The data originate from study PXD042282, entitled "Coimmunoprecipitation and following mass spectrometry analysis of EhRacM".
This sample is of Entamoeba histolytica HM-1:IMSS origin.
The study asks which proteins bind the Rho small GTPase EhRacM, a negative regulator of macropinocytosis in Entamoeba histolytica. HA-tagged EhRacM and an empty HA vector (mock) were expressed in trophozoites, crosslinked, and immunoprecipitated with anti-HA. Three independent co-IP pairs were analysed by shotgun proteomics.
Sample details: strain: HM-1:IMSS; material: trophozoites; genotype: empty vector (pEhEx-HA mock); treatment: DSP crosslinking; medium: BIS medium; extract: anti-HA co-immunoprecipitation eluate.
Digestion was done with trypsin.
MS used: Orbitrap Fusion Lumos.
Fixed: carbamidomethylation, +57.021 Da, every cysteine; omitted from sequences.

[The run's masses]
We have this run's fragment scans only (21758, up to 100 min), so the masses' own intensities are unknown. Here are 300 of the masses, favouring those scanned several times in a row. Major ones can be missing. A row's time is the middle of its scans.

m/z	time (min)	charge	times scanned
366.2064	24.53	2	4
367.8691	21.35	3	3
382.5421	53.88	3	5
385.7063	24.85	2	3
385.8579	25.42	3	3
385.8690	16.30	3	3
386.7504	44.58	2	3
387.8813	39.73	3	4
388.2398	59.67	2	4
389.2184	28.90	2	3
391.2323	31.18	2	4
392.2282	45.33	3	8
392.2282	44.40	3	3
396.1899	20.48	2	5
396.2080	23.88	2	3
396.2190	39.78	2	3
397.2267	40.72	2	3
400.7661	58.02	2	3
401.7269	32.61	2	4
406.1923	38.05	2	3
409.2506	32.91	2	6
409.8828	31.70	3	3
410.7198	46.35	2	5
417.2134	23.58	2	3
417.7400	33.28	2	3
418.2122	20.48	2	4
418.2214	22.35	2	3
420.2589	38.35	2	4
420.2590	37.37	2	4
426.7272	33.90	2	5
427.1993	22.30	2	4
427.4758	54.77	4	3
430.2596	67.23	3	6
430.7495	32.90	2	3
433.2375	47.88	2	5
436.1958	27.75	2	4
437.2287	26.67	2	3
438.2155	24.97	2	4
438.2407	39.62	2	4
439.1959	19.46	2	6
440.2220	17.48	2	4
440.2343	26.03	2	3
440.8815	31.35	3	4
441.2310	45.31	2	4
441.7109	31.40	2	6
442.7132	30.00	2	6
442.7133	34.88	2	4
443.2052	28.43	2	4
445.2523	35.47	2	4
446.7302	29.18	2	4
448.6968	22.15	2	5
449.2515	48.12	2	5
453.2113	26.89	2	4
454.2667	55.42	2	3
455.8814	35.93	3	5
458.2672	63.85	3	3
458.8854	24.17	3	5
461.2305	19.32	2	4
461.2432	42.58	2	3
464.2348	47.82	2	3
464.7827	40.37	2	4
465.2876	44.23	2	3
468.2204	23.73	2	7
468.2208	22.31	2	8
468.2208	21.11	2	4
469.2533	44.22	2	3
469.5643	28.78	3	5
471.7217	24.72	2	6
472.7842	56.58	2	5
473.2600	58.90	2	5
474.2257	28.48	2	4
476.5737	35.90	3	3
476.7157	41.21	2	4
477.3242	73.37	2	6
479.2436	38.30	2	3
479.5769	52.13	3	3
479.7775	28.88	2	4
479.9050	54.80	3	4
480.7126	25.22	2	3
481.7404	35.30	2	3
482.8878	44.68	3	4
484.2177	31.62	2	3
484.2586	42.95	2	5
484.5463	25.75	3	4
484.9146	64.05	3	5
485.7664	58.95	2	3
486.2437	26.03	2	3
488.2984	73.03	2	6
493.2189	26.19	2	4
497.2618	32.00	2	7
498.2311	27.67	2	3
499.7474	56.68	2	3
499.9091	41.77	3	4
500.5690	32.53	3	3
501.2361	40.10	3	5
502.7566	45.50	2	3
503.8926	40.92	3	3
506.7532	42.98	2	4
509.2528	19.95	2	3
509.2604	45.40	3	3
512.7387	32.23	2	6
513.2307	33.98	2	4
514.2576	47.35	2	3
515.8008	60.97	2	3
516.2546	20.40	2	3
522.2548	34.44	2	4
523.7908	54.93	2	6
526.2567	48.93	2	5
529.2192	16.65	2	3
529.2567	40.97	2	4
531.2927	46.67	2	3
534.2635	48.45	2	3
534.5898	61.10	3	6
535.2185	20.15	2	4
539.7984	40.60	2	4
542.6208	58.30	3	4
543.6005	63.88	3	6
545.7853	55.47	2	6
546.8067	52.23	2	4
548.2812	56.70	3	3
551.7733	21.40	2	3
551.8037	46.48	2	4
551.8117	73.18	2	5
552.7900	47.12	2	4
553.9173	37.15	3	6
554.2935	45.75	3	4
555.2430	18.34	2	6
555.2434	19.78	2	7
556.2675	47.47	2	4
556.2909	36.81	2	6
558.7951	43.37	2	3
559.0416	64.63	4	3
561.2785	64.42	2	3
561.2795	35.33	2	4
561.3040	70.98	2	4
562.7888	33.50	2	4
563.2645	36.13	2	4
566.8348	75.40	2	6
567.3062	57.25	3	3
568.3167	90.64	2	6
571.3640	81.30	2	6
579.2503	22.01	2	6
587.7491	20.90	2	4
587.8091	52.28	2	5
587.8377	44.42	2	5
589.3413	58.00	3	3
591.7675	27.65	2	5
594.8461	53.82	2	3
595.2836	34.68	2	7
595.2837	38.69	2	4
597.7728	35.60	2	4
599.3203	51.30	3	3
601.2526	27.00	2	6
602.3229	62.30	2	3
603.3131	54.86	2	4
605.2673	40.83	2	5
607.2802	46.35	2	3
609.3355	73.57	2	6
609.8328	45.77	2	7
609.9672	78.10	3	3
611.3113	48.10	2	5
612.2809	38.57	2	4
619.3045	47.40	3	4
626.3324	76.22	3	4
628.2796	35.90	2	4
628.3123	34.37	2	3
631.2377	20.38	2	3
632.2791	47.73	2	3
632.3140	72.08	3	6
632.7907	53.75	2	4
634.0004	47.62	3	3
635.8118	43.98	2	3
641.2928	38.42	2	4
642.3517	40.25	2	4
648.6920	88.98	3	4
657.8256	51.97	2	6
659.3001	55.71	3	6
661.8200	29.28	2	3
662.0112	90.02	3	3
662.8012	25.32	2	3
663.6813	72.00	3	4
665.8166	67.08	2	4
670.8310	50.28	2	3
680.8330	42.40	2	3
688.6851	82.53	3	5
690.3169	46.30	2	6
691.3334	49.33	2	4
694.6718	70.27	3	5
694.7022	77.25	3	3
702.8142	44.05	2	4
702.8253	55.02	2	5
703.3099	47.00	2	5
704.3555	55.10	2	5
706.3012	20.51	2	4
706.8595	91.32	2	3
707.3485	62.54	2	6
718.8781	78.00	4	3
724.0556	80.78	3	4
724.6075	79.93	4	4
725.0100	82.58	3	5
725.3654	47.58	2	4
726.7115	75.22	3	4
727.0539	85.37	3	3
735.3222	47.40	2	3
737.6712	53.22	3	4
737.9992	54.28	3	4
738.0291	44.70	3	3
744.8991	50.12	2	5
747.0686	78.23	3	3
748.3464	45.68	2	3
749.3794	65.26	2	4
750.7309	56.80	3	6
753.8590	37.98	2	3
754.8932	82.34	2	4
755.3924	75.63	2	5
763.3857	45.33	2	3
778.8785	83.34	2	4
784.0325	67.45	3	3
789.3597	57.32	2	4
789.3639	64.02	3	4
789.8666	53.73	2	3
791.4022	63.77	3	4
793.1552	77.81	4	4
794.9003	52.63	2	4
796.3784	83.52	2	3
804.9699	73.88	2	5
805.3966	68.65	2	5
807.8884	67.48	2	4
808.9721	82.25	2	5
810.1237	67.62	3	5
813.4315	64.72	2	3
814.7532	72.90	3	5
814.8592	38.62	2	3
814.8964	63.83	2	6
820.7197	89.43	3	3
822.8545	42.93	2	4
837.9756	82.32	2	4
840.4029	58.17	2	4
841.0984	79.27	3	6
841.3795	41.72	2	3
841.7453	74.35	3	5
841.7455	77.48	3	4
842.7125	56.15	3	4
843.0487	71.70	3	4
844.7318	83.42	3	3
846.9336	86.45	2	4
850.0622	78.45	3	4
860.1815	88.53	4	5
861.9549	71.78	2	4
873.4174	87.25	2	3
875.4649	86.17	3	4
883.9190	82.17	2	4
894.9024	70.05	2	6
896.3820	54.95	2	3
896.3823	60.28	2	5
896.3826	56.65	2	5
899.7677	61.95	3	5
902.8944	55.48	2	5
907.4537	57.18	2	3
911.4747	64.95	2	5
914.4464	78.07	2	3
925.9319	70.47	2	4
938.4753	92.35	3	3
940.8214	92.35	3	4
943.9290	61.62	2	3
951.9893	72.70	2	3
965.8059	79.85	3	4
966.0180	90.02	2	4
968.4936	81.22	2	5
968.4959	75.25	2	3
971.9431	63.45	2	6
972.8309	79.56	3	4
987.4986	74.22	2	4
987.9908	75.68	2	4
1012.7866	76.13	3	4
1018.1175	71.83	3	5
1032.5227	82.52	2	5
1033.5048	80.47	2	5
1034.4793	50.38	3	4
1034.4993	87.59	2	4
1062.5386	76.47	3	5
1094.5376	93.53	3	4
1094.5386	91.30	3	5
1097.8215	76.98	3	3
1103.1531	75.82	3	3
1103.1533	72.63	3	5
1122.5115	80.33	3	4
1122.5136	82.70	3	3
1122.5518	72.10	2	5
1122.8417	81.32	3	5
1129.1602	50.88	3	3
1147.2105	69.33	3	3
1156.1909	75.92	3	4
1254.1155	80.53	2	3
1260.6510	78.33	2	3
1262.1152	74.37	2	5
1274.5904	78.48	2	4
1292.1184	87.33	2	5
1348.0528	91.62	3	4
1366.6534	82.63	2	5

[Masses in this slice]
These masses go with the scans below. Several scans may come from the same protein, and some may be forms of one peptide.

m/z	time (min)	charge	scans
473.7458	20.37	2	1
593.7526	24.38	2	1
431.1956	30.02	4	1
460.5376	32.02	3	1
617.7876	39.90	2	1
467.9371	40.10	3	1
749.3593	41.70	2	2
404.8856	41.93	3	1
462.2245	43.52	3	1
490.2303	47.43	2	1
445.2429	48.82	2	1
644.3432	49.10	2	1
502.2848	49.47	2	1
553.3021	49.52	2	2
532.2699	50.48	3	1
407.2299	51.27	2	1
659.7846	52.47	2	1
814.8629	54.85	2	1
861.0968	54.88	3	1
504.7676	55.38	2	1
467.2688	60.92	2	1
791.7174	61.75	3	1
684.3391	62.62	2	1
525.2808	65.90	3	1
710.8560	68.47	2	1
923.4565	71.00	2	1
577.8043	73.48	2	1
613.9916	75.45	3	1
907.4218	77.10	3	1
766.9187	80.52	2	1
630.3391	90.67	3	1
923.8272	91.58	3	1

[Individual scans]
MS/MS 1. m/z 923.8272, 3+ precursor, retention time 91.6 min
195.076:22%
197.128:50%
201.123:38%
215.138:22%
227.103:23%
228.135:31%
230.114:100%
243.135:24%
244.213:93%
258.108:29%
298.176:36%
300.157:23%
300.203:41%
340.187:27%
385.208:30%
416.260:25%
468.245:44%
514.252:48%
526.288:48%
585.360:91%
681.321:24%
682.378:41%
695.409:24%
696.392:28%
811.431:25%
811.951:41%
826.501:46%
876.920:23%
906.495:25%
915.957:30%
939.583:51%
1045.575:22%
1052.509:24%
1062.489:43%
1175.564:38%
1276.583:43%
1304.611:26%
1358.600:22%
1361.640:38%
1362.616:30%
Fragment matches:
585.36 → y5
826.50 → y7 +IQ
939.58 → y8 +L
1062.49 → b8
1175.56 → b9 +I
1304.61 → b10 +E
1361.64 → b11 +G
681.32 → b11++
915.96 → b15++
695.41 → y6-H2O
696.39 → y6-NH3
300.16 → internal IEG
340.19 → internal PEI
468.25 → internal IQPE
Candidate peptides:
- EYLYEHNIIEGIENLLIQPEIVK	90%
Protein: Uncharacterized protein (EHI_197320, C4LVE8)

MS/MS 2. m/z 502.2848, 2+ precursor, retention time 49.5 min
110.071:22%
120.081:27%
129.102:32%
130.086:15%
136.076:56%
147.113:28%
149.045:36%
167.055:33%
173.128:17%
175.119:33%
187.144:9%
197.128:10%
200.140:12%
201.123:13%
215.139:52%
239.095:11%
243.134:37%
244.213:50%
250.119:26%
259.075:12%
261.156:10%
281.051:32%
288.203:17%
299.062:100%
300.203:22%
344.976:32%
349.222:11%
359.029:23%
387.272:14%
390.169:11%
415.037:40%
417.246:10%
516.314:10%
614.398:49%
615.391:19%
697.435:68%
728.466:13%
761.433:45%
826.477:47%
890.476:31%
Fragment matches:
175.12 → y1 +R
288.20 → y2 +I
387.27 → y3 +V
614.40 → y5 +IN
761.43 → y6 +M[Oxidation]
890.48 → y7 +E
243.13 → b2 +IE
390.17 → b3 +M[Oxidation]
697.44 → y6-CH4SO
826.48 → y7-CH4SO
215.14 → a2
Candidate peptides:
- IEM[Oxidation]INVIR	99%
Protein: WD domain containing protein (EHI_168370, C4M4P7)

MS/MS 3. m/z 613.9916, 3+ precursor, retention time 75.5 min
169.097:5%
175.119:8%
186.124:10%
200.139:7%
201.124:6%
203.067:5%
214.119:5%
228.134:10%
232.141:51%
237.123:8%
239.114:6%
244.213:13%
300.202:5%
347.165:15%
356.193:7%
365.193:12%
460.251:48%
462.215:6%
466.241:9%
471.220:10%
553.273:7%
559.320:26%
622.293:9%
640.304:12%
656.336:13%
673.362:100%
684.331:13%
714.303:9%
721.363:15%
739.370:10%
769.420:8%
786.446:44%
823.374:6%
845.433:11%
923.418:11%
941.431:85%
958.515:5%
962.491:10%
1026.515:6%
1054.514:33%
Fragment matches:
175.12 → y1 +R
232.14 → y2 +G
347.17 → y3 +D
460.25 → y4 +L
559.32 → y5 +V
673.36 → y6 +N
786.45 → y7 +I
228.13 → b2 +NI
365.19 → b3 +H
466.24 → b4 +T
553.27 → b5 +S
640.30 → b6 +S
739.37 → b7 +V
941.43 → b9 +SD
471.22 → b9++
1054.51 → b10 +I
656.34 → y6-NH3
769.42 → y7-NH3
622.29 → b6-H2O
721.36 → b7-H2O
923.42 → b9-H2O
462.22 → b9-H2O++
200.14 → a2
1026.52 → a10
186.12 → internal NV-CO
203.07 → internal SD
214.12 → internal NV
239.11 → internal HT
Candidate peptides:
- NIHTSSVSDIINVLDGR	99%
Protein: WD domain containing protein (EHI_168370, C4M4P7)

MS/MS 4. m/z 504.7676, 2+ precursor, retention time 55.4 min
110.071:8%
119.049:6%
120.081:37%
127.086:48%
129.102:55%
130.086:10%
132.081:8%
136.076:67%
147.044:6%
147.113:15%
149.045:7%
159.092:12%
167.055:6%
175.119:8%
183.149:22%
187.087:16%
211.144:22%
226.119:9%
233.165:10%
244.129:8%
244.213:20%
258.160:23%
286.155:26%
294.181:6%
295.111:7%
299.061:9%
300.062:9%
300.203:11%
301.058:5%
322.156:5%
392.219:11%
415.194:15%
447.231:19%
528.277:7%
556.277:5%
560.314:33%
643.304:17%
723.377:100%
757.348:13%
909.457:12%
Fragment matches:
175.12 → y1 +R
447.23 → y4 +ANS
560.31 → y5 +L
723.38 → y6 +Y
909.46 → y7 +W
286.16 → b2 +VW
258.16 → a2
136.08 → imm Y
159.09 → imm W
Candidate peptides:
- VWYLANSR	99%
Protein: WD domain containing protein (EHI_168370, C4M4P7)

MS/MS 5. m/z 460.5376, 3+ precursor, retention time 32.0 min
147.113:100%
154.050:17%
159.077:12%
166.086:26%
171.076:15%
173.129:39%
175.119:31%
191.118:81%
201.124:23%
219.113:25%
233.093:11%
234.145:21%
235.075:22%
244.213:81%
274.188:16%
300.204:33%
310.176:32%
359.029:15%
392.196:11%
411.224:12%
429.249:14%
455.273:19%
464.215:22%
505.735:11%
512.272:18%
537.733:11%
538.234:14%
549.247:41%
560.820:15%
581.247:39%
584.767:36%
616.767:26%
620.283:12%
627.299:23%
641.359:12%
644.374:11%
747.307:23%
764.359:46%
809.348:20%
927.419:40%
Fragment matches:
147.11 → y1 +K
310.18 → y2 +Y
411.22 → y3 +T
512.27 → y4 +T
627.30 → y5 +D
764.36 → y6 +H
927.42 → y7 +Y
464.22 → y7++
537.73 → y8++ +M[Oxidation]
581.25 → y9++ +S
616.77 → y10++ +A
219.11 → b2 +FA
505.74 → y8-CH4SO++
549.25 → y9-CH4SO++
584.77 → y10-CH4SO++
191.12 → a2
159.08 → internal AS
235.08 → internal SM[Oxidation]
538.23 → y8++ 13C
Candidate peptides:
- FASM[Oxidation]YHDTTYK	99%
Protein: TLDc domain-containing protein (EHI_161900, C4M6N3)

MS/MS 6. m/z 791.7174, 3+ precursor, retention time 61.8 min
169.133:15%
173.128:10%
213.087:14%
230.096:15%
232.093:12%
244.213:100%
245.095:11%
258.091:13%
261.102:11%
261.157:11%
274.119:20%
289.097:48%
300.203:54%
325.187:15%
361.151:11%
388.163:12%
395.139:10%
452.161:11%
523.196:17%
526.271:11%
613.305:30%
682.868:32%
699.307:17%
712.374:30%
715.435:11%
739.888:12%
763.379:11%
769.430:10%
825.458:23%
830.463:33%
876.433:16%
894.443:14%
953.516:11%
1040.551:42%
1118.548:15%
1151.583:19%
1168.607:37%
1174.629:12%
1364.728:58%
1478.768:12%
Fragment matches:
261.16 → y2 +NK
526.27 → y5 +GHA
613.31 → y6 +S
712.37 → y7 +V
825.46 → y8 +I
953.52 → y9 +Q
1040.55 → y10 +S
1168.61 → y11 +Q
1364.73 → y13 +PV
682.87 → y13++
1478.77 → y14 +N
739.89 → y14++
289.10 → b3 +AGC
452.16 → b4 +Y
523.20 → b5 +A
1151.58 → y11-NH3
261.10 → a3
274.12 → internal SW
325.19 → internal PVQ
388.16 → internal SWN
395.14 → internal CYA
Candidate peptides:
- AGCYAVSWNPVQSQIVSGHANK	99%
Protein: WD domain containing protein (EHI_168370, C4M4P7)

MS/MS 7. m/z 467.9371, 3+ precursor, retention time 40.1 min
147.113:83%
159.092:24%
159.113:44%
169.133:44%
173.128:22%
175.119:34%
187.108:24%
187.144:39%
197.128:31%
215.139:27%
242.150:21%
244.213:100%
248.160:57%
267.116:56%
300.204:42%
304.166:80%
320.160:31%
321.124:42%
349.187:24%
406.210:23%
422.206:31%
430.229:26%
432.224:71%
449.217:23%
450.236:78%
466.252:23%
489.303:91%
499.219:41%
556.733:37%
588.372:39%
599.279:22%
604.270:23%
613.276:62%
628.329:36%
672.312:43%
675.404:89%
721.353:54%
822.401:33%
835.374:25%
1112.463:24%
Fragment matches:
147.11 → y1 +K
248.16 → y2 +T
489.30 → y4 +LQ
588.37 → y5 +V
675.40 → y6 +S
628.33 → b5
Candidate peptides:
- LKQEEVSVLQTK	99%
Protein: WD domain containing protein (EHI_168370, C4M4P7)

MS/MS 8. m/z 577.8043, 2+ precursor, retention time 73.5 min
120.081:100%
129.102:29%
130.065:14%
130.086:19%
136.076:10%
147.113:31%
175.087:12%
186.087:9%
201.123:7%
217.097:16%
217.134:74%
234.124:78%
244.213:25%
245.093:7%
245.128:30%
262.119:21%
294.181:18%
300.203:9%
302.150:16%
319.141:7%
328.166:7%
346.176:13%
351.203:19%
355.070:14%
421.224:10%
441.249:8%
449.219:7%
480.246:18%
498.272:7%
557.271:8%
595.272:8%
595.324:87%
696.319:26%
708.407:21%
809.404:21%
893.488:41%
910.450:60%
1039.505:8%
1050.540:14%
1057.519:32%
Fragment matches:
147.11 → y1 +K
294.18 → y2 +F
441.25 → y3 +F
498.27 → y4 +G
595.32 → y5 +P
708.41 → y6 +L
893.49 → y8 +GQ
262.12 → b2 +NF
319.14 → b3 +G
129.10 → y1-H2O
130.09 → y1-NH3
245.09 → b2-NH3
234.12 → a2
186.09 → internal GQ
302.15 → internal PGF
449.22 → internal PGFF
120.08 → imm F
Candidate peptides:
- NFGQLPGFFK	99%
Protein: Uncharacterized protein (EHI_031390, C4M4L6)

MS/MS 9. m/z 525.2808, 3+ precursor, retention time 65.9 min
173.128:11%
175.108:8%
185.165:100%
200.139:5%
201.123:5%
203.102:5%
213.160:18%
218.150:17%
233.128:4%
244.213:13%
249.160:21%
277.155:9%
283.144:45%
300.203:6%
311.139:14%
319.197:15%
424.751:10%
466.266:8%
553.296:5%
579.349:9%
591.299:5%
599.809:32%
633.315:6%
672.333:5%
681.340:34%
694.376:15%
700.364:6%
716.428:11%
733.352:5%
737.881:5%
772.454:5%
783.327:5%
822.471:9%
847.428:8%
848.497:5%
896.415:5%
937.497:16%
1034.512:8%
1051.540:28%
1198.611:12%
Fragment matches:
218.15 → y2 +AK
319.20 → y3 +T
466.27 → y4 +F
579.35 → y5 +L
694.38 → y6 +D
822.47 → y7 +K
937.50 → y8 +D
1051.54 → y9 +N
1198.61 → y10 +F
599.81 → y10++
681.34 → y11++ +Y
737.88 → y12++ +I
213.16 → b2 +VI
200.14 → y2-H2O
201.12 → y2-NH3
1034.51 → y9-NH3
591.30 → y10-NH3++
672.33 → y11-H2O++
185.17 → a2
249.16 → internal IY-CO
277.16 → internal IY
283.14 → internal YF-CO
311.14 → internal YF
Candidate peptides:
- VIYFNDKDLFTAK	99%
Protein: TLDc domain-containing protein (EHI_161900, C4M6N3)

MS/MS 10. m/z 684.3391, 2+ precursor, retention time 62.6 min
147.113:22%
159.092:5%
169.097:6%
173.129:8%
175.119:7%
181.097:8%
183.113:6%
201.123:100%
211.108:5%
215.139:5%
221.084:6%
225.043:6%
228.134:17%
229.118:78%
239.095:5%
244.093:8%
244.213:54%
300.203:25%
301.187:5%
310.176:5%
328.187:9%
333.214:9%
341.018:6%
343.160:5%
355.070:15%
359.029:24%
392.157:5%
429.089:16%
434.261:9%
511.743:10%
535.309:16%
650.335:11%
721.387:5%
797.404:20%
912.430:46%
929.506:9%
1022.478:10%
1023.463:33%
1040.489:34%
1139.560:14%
Fragment matches:
147.11 → y1 +K
333.21 → y3 +SV
434.26 → y4 +T
535.31 → y5 +T
650.34 → y6 +D
797.40 → y7 +F
912.43 → y8 +D
1040.49 → y9 +Q
1139.56 → y10 +V
229.12 → b2 +DL
328.19 → b3 +V
1022.48 → y9-H2O
1023.46 → y9-NH3
511.74 → y9-H2O++
211.11 → b2-H2O
310.18 → b3-H2O
201.12 → a2
228.13 → internal VQ
244.09 → internal QD
343.16 → internal VQD
Candidate peptides:
- DLVQDFDTTSVK	99%
Protein: Ras family GTPase (EHI_091090, C4M7P6)

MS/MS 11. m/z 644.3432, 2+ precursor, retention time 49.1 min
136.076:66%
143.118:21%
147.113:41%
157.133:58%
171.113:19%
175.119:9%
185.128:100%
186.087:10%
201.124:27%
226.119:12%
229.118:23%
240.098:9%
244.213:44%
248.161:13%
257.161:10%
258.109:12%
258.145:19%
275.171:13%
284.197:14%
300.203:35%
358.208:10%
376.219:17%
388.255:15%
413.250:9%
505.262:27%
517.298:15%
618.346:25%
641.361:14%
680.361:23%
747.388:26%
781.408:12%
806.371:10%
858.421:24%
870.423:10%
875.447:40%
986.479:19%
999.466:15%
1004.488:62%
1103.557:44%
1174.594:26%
Fragment matches:
147.11 → y1 +K
248.16 → y2 +T
376.22 → y3 +Q
505.26 → y4 +E
618.35 → y5 +L
747.39 → y6 +E
875.45 → y7 +Q
1004.49 → y8 +E
1103.56 → y9 +V
1174.59 → y10 +A
185.13 → b2 +IA
284.20 → b3 +V
358.21 → y3-H2O
858.42 → y7-NH3
986.48 → y8-H2O
157.13 → a2
143.12 → internal AV-CO
171.11 → internal AV
201.12 → internal VE-CO
229.12 → internal VE
240.10 → internal EQ-H2O
258.11 → internal EQ
Candidate peptides:
- IAVEQELEQTK	99%
Protein: WD domain containing protein (EHI_168370, C4M4P7)

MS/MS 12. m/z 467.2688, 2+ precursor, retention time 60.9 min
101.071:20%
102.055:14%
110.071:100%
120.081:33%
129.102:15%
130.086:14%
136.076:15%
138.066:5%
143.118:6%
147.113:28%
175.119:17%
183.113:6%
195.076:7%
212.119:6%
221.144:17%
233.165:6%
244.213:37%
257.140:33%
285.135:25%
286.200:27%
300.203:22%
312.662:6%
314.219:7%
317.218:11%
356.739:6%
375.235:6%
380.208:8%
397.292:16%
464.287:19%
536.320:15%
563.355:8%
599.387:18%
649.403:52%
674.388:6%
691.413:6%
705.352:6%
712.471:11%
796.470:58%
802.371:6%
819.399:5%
Fragment matches:
175.12 → y1 +R
536.32 → y4 +FTL
649.40 → y5 +I
796.47 → y6 +F
285.14 → b2 +HF
380.21 → b6++
257.14 → a2
110.07 → imm H
120.08 → imm F
Candidate peptides:
- HFIFTLR	99%
Protein: TLDc domain-containing protein (EHI_161900, C4M6N3)

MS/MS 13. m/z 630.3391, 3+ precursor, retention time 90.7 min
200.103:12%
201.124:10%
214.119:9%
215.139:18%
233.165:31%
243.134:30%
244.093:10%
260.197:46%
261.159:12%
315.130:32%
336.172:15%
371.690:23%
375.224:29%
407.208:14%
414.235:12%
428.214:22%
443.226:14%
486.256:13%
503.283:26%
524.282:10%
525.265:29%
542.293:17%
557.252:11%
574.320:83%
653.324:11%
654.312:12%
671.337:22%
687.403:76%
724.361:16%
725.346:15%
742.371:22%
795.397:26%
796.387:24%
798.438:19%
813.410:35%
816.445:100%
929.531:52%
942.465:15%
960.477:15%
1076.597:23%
Fragment matches:
260.20 → y2 +IK
375.22 → y3 +D
503.28 → y4 +Q
574.32 → y5 +A
687.40 → y6 +L
816.45 → y7 +E
929.53 → y8 +L
1076.60 → y9 +F
443.23 → b4
542.29 → b5 +V
671.34 → b6 +E
742.37 → b7 +A
813.41 → b8 +A
960.48 → b9 +F
486.26 → y4-NH3
798.44 → y7-H2O
524.28 → b5-H2O
525.27 → b5-NH3
653.32 → b6-H2O
654.31 → b6-NH3
724.36 → b7-H2O
725.35 → b7-NH3
795.40 → b8-H2O
796.39 → b8-NH3
942.47 → b9-H2O
200.10 → internal AQ
201.12 → internal SI
214.12 → internal NV
215.14 → internal LE-CO
233.17 → internal FL-CO
243.13 → internal LE
244.09 → internal QD
261.16 → internal FL
315.13 → internal AQD
414.24 → internal SINV
428.21 → internal LAQD
Candidate peptides:
- QSINVEAAFLELAQDIK	99%
Protein: Rab family GTPase (EHI_146510, C4MA07)

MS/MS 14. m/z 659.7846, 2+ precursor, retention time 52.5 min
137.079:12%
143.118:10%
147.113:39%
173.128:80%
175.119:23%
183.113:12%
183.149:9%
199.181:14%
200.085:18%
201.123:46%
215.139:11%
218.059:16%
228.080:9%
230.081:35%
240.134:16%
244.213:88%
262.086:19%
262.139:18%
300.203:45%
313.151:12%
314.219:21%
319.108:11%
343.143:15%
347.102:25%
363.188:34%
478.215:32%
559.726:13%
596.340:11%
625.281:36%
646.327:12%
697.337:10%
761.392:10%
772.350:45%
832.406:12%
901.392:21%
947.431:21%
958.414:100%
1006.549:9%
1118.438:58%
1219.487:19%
Fragment matches:
147.11 → y1 +K
262.14 → y2 +D
363.19 → y3 +T
478.22 → y4 +D
625.28 → y5 +F
772.35 → y6 +F
901.39 → y7 +E
958.41 → y8 +G
1118.44 → y9 +C
559.73 → y9++
1219.49 → y10 +T
201.12 → b2 +VT
183.11 → b2-H2O
343.14 → b3-H2O
173.13 → a2
218.06 → internal CG
262.09 → internal TC
319.11 → internal TCG
347.10 → internal CGE
Candidate peptides:
- VTCGEFFDTDK	99%
Protein: WD domain containing protein (EHI_168370, C4M4P7)

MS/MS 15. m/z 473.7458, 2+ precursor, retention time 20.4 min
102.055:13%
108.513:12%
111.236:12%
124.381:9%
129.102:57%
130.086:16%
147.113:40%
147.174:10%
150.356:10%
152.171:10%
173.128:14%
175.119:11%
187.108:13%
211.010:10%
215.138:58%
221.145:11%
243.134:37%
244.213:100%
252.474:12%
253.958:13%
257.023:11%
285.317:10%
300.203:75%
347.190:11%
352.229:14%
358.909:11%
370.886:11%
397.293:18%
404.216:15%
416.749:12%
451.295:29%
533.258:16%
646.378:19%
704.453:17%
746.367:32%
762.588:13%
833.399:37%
Fragment matches:
147.11 → y1 +K
404.22 → y3 +QE
533.26 → y4 +E
746.37 → y6 +NV
833.40 → y7 +S
129.10 → y1-H2O
130.09 → y1-NH3
173.13 → a2
102.06 → imm E
Candidate peptides:
- LSNVEQEK	90%
Protein: WD domain containing protein (EHI_168370, C4M4P7)

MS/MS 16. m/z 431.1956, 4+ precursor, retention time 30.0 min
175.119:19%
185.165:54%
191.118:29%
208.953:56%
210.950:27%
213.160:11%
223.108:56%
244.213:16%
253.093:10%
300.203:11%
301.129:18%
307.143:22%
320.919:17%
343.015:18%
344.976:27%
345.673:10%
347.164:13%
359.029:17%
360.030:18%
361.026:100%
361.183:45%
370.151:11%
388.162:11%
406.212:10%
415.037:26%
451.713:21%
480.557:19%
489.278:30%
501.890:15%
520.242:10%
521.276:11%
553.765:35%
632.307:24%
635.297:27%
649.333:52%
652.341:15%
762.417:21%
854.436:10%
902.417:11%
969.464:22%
Relative to scan 5, this peptide measures about 342.16 Da heavier. Shifted by that mass, divided by the ion's charge: scan 5's y1 to 489.28 (y4 here), y2 to 652.34 (y5 here), y4 to 854.44 (y7 here), y5 to 969.46 (y8 here), y7++ to 635.30 (y10++ here).
Fragment matches:
175.12 → y1 +R
361.18 → y3 +GE
489.28 → y4 +K
652.34 → y5 +Y
854.44 → y7 +TT
969.46 → y8 +D
553.77 → y9++ +H
635.30 → y10++ +Y
501.89 → y12+++ +SM[Oxidation]
191.12 → a2
Candidate peptides:
- FASM[Oxidation]YHDTTYKGER	99%
Protein: TLDc domain-containing protein (EHI_161900, C4M6N3)

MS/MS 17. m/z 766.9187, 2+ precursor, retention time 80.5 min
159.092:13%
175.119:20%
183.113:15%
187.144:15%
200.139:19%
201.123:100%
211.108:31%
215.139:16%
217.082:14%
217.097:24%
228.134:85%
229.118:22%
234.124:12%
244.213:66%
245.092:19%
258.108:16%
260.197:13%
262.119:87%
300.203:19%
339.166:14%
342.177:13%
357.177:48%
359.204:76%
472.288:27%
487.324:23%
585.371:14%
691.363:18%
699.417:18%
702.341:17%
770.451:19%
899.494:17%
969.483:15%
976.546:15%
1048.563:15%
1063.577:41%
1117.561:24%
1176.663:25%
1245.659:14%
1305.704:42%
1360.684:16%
Fragment matches:
260.20 → y2 +LK
487.32 → y4 +NL
976.55 → y8
1063.58 → y9 +S
1176.66 → y10 +L
1305.70 → y11 +E
228.13 → b2 +VQ
357.18 → b3 +E
211.11 → b2-NH3
339.17 → b3-H2O
200.14 → a2
Candidate peptides:
- VQELSNDFINLLK	99%
Protein: Uncharacterized protein (EHI_128900, C4MBS4)

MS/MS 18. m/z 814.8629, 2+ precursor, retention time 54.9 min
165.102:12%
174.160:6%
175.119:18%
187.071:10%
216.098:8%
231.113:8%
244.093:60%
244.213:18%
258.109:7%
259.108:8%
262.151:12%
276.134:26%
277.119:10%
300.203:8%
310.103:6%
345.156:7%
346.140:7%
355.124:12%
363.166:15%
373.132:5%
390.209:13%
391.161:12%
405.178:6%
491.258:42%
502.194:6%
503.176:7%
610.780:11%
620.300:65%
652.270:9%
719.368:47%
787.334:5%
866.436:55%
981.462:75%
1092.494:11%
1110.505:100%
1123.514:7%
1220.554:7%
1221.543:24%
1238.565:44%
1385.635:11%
Fragment matches:
175.12 → y1 +R
262.15 → y2 +S
390.21 → y3 +Q
491.26 → y4 +T
620.30 → y5 +E
719.37 → y6 +V
866.44 → y7 +F
981.46 → y8 +D
1110.51 → y9 +E
1238.57 → y10 +Q
1385.64 → y11 +F
244.09 → b3 +GGE
391.16 → b4 +F
1092.49 → y9-H2O
1220.55 → y10-H2O
1221.54 → y10-NH3
610.78 → y10-H2O++
502.19 → b5-NH3
216.10 → a3
363.17 → a4
187.07 → internal GE
258.11 → internal QE
259.11 → internal EF-H2O
276.13 → internal FQ
277.12 → internal EF
405.18 → internal EFQ
Candidate peptides:
- GGEFQEDFVETQSR	99%
Protein: Ras family GTPase (EHI_091090, C4M7P6)

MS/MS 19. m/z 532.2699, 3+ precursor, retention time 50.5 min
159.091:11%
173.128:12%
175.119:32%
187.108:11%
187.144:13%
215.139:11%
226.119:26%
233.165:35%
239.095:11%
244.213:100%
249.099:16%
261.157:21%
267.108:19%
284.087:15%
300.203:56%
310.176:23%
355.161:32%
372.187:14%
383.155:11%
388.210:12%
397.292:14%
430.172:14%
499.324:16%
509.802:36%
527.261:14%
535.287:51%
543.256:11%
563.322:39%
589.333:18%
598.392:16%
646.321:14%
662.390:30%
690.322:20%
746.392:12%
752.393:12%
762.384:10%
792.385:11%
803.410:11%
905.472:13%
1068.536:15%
Fragment matches:
310.18 → y2 +YK
535.29 → y4 +PQ
792.39 → y6 +EQ
905.47 → y7 +I
1068.54 → y8 +Y
261.16 → b2 +FI
527.26 → b4 +EH
690.32 → b5 +Y
803.41 → b6 +I
646.32 → y5-NH3
372.19 → b3-H2O
233.17 → a2
355.16 → internal EQP
430.17 → internal EHY
543.26 → internal IEHY
Candidate peptides:
- FIEHYIEQPQYK	99%
Protein: Ras family GTPase (EHI_091090, C4M7P6)

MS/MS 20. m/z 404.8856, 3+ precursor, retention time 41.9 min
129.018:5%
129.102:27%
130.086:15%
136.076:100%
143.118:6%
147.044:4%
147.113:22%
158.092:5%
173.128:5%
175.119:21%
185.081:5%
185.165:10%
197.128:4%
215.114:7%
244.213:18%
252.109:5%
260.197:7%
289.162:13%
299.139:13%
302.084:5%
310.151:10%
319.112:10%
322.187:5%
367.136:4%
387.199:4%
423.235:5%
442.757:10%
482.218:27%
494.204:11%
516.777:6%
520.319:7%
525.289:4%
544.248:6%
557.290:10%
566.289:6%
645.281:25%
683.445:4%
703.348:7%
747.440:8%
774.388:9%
Fragment matches:
147.11 → y1 +K
260.20 → y2 +I
520.32 → y4 +IM[Oxidation]
747.44 → y6 +NI
442.76 → y7++ +H
557.29 → y9++ +DN
129.10 → y1-H2O
130.09 → y1-NH3
683.45 → y6-CH4SO
525.29 → y9-CH4SO++
Candidate peptides:
- VDNHNIIM[Oxidation]IK	99%
Protein: TLDc domain-containing protein (EHI_161900, C4M6N3)

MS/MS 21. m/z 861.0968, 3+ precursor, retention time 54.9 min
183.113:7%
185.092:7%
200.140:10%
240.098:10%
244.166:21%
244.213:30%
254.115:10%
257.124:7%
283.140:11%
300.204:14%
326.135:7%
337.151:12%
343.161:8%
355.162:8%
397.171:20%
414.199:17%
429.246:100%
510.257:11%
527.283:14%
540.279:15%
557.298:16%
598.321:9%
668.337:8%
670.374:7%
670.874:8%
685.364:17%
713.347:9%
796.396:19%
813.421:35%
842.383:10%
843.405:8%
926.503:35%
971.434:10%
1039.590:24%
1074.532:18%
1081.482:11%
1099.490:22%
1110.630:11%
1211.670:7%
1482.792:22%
Fragment matches:
429.25 → y4
685.36 → y6 +QQ
813.42 → y7 +Q
926.50 → y8 +I
1039.59 → y9 +L
1110.63 → y10 +A
1211.67 → y11 +T
1482.79 → y14 +PSS
343.16 → b3 +QVD
414.20 → b4 +A
527.28 → b5 +I
598.32 → b6 +A
713.35 → b7 +D
842.38 → b8 +E
971.43 → b9 +E
1099.49 → b10 +Q
540.28 → y5-NH3
668.34 → y6-NH3
796.40 → y7-NH3
326.14 → b3-NH3
397.17 → b4-NH3
510.26 → b5-NH3
1081.48 → b10-H2O
200.14 → a2
185.09 → internal PS
257.12 → internal QQ
283.14 → internal QPG
337.15 → internal EQP-H2O
355.16 → internal EQP
Candidate peptides:
- QVDAIADEEQPSSTALIQQQPGQK	99%
Protein: Uncharacterized protein (EHI_031390, C4M4L6)

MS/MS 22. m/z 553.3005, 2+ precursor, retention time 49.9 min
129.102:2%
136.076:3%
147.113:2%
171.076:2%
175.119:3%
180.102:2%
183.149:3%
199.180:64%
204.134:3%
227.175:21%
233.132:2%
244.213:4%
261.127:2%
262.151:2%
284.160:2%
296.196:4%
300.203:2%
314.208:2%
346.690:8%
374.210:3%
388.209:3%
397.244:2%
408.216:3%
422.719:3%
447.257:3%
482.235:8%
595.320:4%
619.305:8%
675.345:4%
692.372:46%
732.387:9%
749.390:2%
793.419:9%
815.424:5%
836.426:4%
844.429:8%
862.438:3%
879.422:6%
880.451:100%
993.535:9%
Fragment matches:
147.11 → y1 +K
204.13 → y2 +G
447.26 → y5 +SGV
619.31 → y7 +GD
732.39 → y8 +I
879.42 → y9 +M[Oxidation]
227.18 → b2 +IL
374.21 → b3 +M[Oxidation]
129.10 → y1-H2O
815.42 → y9-CH4SO
199.18 → a2
Candidate peptides:
- ILM[Oxidation]IGDSGVGK	99%
Protein: Rab family GTPase (EHI_146510, C4MA07)
Likely co-fragmented peptide: IISTPIGYSR (2+), giving y1 175.12, y2 262.15, b3 314.21, y4 482.24, y5 595.32, y6 692.37, y7 793.42, y8 880.45, y9 993.54

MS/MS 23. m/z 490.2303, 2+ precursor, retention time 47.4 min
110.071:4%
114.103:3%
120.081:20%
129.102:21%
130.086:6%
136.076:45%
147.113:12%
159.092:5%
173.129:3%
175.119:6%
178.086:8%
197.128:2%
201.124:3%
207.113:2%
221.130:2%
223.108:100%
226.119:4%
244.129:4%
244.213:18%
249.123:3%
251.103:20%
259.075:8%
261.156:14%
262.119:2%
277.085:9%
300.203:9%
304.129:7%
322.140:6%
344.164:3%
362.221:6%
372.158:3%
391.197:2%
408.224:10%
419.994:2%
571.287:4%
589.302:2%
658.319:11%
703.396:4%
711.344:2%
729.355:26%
Fragment matches:
147.11 → y1 +K
261.16 → y2 +N
408.22 → y3 +F
571.29 → y4 +Y
658.32 → y5 +S
729.36 → y6 +A
251.10 → b2 +SY
322.14 → b3 +A
129.10 → y1-H2O
130.09 → y1-NH3
244.13 → y2-NH3
391.20 → y3-NH3
711.34 → y6-H2O
304.13 → b3-H2O
223.11 → a2
262.12 → internal FN
120.08 → imm F
136.08 → imm Y
Candidate peptides:
- SYASYFNK	99%
Protein: Uncharacterized protein (EHI_031390, C4M4L6)

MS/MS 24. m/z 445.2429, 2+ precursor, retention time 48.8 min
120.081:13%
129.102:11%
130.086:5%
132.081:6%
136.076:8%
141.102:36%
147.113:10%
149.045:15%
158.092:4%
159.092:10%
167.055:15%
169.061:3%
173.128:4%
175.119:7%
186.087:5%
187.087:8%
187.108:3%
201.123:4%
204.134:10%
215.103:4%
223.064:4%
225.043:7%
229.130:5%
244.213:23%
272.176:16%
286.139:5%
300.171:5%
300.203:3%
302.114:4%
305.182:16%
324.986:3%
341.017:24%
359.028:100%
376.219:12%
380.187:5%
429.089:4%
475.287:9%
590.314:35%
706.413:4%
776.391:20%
Fragment matches:
147.11 → y1 +K
204.13 → y2 +G
305.18 → y3 +T
376.22 → y4 +A
475.29 → y5 +V
590.31 → y6 +D
776.39 → y7 +W
300.17 → b2 +LW
129.10 → y1-H2O
130.09 → y1-NH3
187.11 → y2-NH3
380.19 → y7-NH3++
272.18 → a2
286.14 → internal DVA
159.09 → imm W
Candidate peptides:
- LWDVATGK	99%
Protein: WD domain containing protein (EHI_168370, C4M4P7)

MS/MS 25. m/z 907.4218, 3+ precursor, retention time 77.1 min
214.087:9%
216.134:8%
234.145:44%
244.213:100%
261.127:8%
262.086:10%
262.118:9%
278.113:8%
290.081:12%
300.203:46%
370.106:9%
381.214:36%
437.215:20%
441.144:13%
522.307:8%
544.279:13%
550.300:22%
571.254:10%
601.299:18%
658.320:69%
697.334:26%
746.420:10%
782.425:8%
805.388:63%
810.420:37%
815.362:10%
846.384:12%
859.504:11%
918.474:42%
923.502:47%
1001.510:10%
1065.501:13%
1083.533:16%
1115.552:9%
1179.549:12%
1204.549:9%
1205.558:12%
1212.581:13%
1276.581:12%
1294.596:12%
Fragment matches:
234.15 → y2 +SK
381.21 → y3 +F
544.28 → y4 +Y
601.30 → y5 +G
658.32 → y6 +G
805.39 → y7 +F
918.47 → y8 +L
1065.50 → y9 +M[Oxidation]
1179.55 → y10 +N
437.22 → b4
550.30 → b5 +I
697.33 → b6 +M[Oxidation]
810.42 → b7 +L
923.50 → b8 +L
1083.53 → b9 +C
1212.58 → b10 +E
216.13 → y2-H2O
1001.51 → y9-CH4SO
1115.55 → y10-CH4SO
746.42 → b7-CH4SO
859.50 → b8-CH4SO
522.31 → a5
782.43 → a7
261.13 → internal IM[Oxidation]
262.09 → internal NM[Oxidation]
262.12 → internal FGG
278.11 → internal GGY
290.08 → internal CE
Candidate peptides:
- GLEHIM[Oxidation]LLCETNNNM[Oxidation]LFGGYFSK	99%
Protein: TLDc domain-containing protein (EHI_161900, C4M6N3)

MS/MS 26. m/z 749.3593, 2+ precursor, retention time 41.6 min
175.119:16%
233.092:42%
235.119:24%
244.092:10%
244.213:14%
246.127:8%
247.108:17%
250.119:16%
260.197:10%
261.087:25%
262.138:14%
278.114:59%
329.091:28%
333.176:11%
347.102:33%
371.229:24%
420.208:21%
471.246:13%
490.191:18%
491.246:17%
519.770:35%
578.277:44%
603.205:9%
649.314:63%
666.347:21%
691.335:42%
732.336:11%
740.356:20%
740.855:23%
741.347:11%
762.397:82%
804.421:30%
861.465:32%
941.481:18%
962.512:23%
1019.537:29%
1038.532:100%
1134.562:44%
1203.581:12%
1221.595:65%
Fragment matches:
262.14 → y2 +DK
333.18 → y3 +A
420.21 → y4 +S
491.25 → y5 +A
578.28 → y6 +S
649.31 → y7 +A
762.40 → y8 +L
861.47 → y9 +V
962.51 → y10 +T
1019.54 → y11 +G
278.11 → b2 +YN
1203.58 → y13-NH3
261.09 → b2-NH3
250.12 → a2
740.36 → precursor-H2O++
740.86 → precursor-NH3++
371.23 → internal GTVL
Candidate peptides:
- YNSNGTVLASASADK	90%
Protein: WD domain containing protein (EHI_168370, C4M4P7)
Likely co-fragmented peptide: ECGLPHISQATER (2+), giving y1 175.12, b3 347.10, y6 691.34, y7 804.42, y8 941.48, y9 1038.53

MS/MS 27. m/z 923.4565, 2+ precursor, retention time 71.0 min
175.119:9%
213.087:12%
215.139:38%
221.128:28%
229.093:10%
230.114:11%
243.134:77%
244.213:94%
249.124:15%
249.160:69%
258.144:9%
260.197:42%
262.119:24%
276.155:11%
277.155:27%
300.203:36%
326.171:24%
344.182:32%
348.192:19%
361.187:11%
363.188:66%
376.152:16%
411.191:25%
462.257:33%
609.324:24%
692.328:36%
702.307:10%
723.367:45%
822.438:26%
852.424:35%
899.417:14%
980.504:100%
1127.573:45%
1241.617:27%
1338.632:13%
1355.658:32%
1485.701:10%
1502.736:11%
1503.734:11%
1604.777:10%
Fragment matches:
276.16 → y2 +EK
363.19 → y3 +S
462.26 → y4 +V
609.32 → y5 +F
723.37 → y6 +N
822.44 → y7 +V
980.50 → y9 +GT
1127.57 → y10 +F
1241.62 → y11 +N
1355.66 → y12 +N
1502.74 → y13 +F
243.13 → b2 +IE
344.18 → b3 +T
258.14 → y2-H2O
1338.63 → y12-NH3
1485.70 → y13-NH3
326.17 → b3-H2O
702.31 → b6-NH3
215.14 → a2
221.13 → internal TF-CO
229.09 → internal NN
249.12 → internal TF
262.12 → internal FN
361.19 → internal VNF
1503.73 → y13 13C
Candidate peptides:
- IETFNNFGTVNFVSEK	99%
Protein: TLDc domain-containing protein (EHI_161900, C4M6N3)

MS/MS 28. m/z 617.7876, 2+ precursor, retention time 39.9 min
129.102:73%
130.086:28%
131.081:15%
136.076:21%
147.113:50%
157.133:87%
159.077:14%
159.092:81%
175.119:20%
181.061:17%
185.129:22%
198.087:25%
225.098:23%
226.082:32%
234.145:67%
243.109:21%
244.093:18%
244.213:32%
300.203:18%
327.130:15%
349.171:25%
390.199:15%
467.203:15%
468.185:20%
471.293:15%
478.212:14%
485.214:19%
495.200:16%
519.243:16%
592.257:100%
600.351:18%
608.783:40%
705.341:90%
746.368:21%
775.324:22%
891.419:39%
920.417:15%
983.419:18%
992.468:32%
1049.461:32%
Fragment matches:
147.11 → y1 +K
234.15 → y2 +S
349.17 → y3 +D
478.21 → y4 +E
592.26 → y5 +N
705.34 → y6 +I
891.42 → y7 +W
992.47 → y8 +T
243.11 → b2 +QN
129.10 → y1-H2O
130.09 → y1-NH3
225.10 → b2-H2O
226.08 → b2-NH3
327.13 → b3-NH3
983.42 → b8-H2O
608.78 → precursor-H2O++
244.09 → internal NE
159.09 → imm W
Candidate peptides:
- QNTWINEDSK	99%
Protein: TLDc domain-containing protein (EHI_161900, C4M6N3)
Likely co-fragmented peptide: ASDERDTLSQNLENEK (3+), giving b2 159.08, y3 390.20, y4 519.24, y6 746.37, b7 775.32

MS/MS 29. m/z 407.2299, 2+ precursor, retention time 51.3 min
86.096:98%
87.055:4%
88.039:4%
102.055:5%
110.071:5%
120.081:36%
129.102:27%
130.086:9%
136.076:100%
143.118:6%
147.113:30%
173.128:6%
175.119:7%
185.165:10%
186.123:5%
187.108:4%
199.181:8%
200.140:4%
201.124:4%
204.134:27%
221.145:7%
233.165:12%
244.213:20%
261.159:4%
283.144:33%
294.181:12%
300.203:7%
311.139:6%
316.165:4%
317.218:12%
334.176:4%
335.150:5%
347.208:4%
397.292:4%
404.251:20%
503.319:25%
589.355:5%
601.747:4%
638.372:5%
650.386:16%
Fragment matches:
147.11 → y1 +K
204.13 → y2 +G
317.22 → y3 +I
404.25 → y4 +S
503.32 → y5 +V
650.39 → y6 +F
311.14 → b2 +YF
129.10 → y1-H2O
130.09 → y1-NH3
186.12 → y2-H2O
187.11 → y2-NH3
283.14 → a2
173.13 → internal SI-CO
201.12 → internal SI
316.17 → internal FVS-H2O
334.18 → internal FVS
86.10 → imm L/I
120.08 → imm F
136.08 → imm Y
Candidate peptides:
- YFVSIGK	99%
Protein: WD domain containing protein (EHI_168370, C4M4P7)

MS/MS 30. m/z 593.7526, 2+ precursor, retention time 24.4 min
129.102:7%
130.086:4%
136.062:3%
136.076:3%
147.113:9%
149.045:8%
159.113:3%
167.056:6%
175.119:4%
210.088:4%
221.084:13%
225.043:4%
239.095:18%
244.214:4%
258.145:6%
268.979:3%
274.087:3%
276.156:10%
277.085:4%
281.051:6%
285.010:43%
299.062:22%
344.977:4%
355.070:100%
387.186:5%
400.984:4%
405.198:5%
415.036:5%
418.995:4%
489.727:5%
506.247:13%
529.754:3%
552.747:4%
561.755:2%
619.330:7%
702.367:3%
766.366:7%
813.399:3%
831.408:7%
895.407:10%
Fragment matches:
147.11 → y1 +K
276.16 → y2 +E
405.20 → y3 +E
506.25 → y4 +T
619.33 → y5 +I
766.37 → y6 +M[Oxidation]
895.41 → y7 +E
129.10 → y1-H2O
130.09 → y1-NH3
258.15 → y2-H2O
387.19 → y3-H2O
702.37 → y6-CH4SO
831.41 → y7-CH4SO
274.09 → b3-H2O
561.76 → precursor-CH4SO++
Candidate peptides:
- GSM[Oxidation]EM[Oxidation]ITEEK	99%
Protein: Kinase, PfkB family (EHI_157120, C4MAP6)

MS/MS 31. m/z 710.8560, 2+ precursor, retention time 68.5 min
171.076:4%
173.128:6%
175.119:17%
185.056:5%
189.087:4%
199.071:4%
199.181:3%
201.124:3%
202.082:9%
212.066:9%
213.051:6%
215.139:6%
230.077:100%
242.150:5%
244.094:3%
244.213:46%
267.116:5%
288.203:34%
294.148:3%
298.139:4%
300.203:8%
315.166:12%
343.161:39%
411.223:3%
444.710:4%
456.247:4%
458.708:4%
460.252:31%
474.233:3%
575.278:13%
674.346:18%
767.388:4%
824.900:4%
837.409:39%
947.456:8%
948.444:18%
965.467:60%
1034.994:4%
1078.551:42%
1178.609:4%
Fragment matches:
175.12 → y1 +R
460.25 → y4 +GVE
575.28 → y5 +D
674.35 → y6 +V
837.41 → y7 +Y
965.47 → y8 +Q
1078.55 → y9 +I
230.08 → b2 +DN
343.16 → b3 +I
456.25 → b4 +I
947.46 → y8-H2O
948.44 → y8-NH3
474.23 → y8-H2O++
212.07 → b2-H2O
213.05 → b2-NH3
202.08 → a2
315.17 → a3
242.15 → internal IQ
Candidate peptides:
- DNIIQYVDGVER	99%
Protein: WD domain containing protein (EHI_168370, C4M4P7)

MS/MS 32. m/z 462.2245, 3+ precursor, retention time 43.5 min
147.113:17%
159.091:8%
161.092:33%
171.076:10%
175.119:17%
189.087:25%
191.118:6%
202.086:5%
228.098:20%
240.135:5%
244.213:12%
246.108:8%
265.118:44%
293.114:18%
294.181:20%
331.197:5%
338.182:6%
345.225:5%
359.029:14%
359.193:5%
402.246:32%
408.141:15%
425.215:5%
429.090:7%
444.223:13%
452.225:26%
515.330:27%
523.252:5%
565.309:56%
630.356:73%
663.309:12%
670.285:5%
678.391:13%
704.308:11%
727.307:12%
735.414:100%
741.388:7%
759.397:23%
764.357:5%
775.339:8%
Fragment matches:
147.11 → y1 +K
294.18 → y2 +F
523.25 → y4 +ND
670.29 → y5 +M[Oxidation]
727.31 → y6 +G
663.31 → y6-CH4SO
764.36 → y7-CH4SO
159.09 → imm W
Candidate peptides:
- LKEWTGM[Oxidation]NDFK	90%
Protein: TLDc domain-containing protein (EHI_161900, C4M6N3)
Likely co-fragmented peptide: STGLINYR (2+), giving y1 175.12, b2 189.09, b3 246.11, y2 338.18, b4 359.19, y3 452.23, y4 565.31, y5 678.39, y6 735.41

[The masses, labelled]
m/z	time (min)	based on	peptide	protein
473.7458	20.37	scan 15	LSNVEQEK	WD domain containing protein (C4M4P7)
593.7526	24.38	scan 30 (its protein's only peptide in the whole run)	GSM[Oxidation]EM[Oxidation]ITEEK	Kinase, PfkB family (C4MAP6) (rests on one peptide)
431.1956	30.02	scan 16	FASM[Oxidation]YHDTTYKGER	TLDc domain-containing protein (C4M6N3)
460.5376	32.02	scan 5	FASM[Oxidation]YHDTTYK	TLDc domain-containing protein (C4M6N3)
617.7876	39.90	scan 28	QNTWINEDSK	TLDc domain-containing protein (C4M6N3)
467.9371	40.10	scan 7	LKQEEVSVLQTK	WD domain containing protein (C4M4P7)
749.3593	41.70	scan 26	YNSNGTVLASASADK	WD domain containing protein (C4M4P7)
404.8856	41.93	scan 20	VDNHNIIM[Oxidation]IK	TLDc domain-containing protein (C4M6N3)
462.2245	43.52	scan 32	LKEWTGM[Oxidation]NDFK	TLDc domain-containing protein (C4M6N3)
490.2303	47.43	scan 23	SYASYFNK	Uncharacterized protein (C4M4L6)
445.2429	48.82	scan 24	LWDVATGK	WD domain containing protein (C4M4P7)
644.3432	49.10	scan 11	IAVEQELEQTK	WD domain containing protein (C4M4P7)
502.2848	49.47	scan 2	IEM[Oxidation]INVIR	WD domain containing protein (C4M4P7)
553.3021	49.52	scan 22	ILM[Oxidation]IGDSGVGK	Rab family GTPase (C4MA07)
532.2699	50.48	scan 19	FIEHYIEQPQYK	Ras family GTPase (C4M7P6)
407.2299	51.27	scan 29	YFVSIGK	WD domain containing protein (C4M4P7)
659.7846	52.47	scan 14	VTCGEFFDTDK	WD domain containing protein (C4M4P7)
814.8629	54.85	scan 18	GGEFQEDFVETQSR	Ras family GTPase (C4M7P6)
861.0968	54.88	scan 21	QVDAIADEEQPSSTALIQQQPGQK	Uncharacterized protein (C4M4L6)
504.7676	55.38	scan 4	VWYLANSR	WD domain containing protein (C4M4P7)
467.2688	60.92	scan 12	HFIFTLR	TLDc domain-containing protein (C4M6N3)
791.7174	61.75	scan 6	AGCYAVSWNPVQSQIVSGHANK	WD domain containing protein (C4M4P7)
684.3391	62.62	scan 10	DLVQDFDTTSVK	Ras family GTPase (C4M7P6)
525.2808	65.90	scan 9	VIYFNDKDLFTAK	TLDc domain-containing protein (C4M6N3)
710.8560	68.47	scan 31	DNIIQYVDGVER	WD domain containing protein (C4M4P7)
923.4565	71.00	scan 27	IETFNNFGTVNFVSEK	TLDc domain-containing protein (C4M6N3)
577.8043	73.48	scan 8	NFGQLPGFFK	Uncharacterized protein (C4M4L6)
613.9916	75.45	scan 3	NIHTSSVSDIINVLDGR	WD domain containing protein (C4M4P7)
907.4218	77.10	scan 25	GLEHIM[Oxidation]LLCETNNNM[Oxidation]LFGGYFSK	TLDc domain-containing protein (C4M6N3)
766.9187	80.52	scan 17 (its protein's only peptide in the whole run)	VQELSNDFINLLK	Uncharacterized protein (C4MBS4) (rests on one peptide)
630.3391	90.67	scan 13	QSINVEAAFLELAQDIK	Rab family GTPase (C4MA07)
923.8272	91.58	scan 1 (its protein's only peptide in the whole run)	EYLYEHNIIEGIENLLIQPEIVK	Uncharacterized protein (C4LVE8) (rests on one peptide)

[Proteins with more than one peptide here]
- Scans 2, 3, 4, 6, 7, 11, 14, 15, 24, 26, 29 and 31: 12 peptides of WD domain containing protein (EHI_168370, C4M4P7). These scans cover residues 74-92, 97-108, 120-127, 237-251, 255-262, 297-304, 316-326, 393-428 and 489-510 of its 516 residues.
- Scans 5, 9, 12, 16, 20, 25, 27, 28 and 32: 9 peptides of TLDc domain-containing protein (EHI_161900, C4M6N3). These scans cover residues 11-26, 94-117, 125-147, 152-168, 182-191 and 219-232 of its 252 residues.
- Scans 8, 21 and 23: 3 peptides of Uncharacterized protein (EHI_031390, C4M4L6). These scans cover residues 35-66 and 151-160 of its 168 residues.
- Scans 10, 18 and 19: 3 peptides of Ras family GTPase (EHI_091090, C4M7P6). These scans cover residues 25-38, 95-106 and 123-134 of its 201 residues.
- Scans 13 and 22: 2 peptides of Rab family GTPase (EHI_146510, C4MA07). These scans cover residues 11-21 and 154-170 of its 199 residues.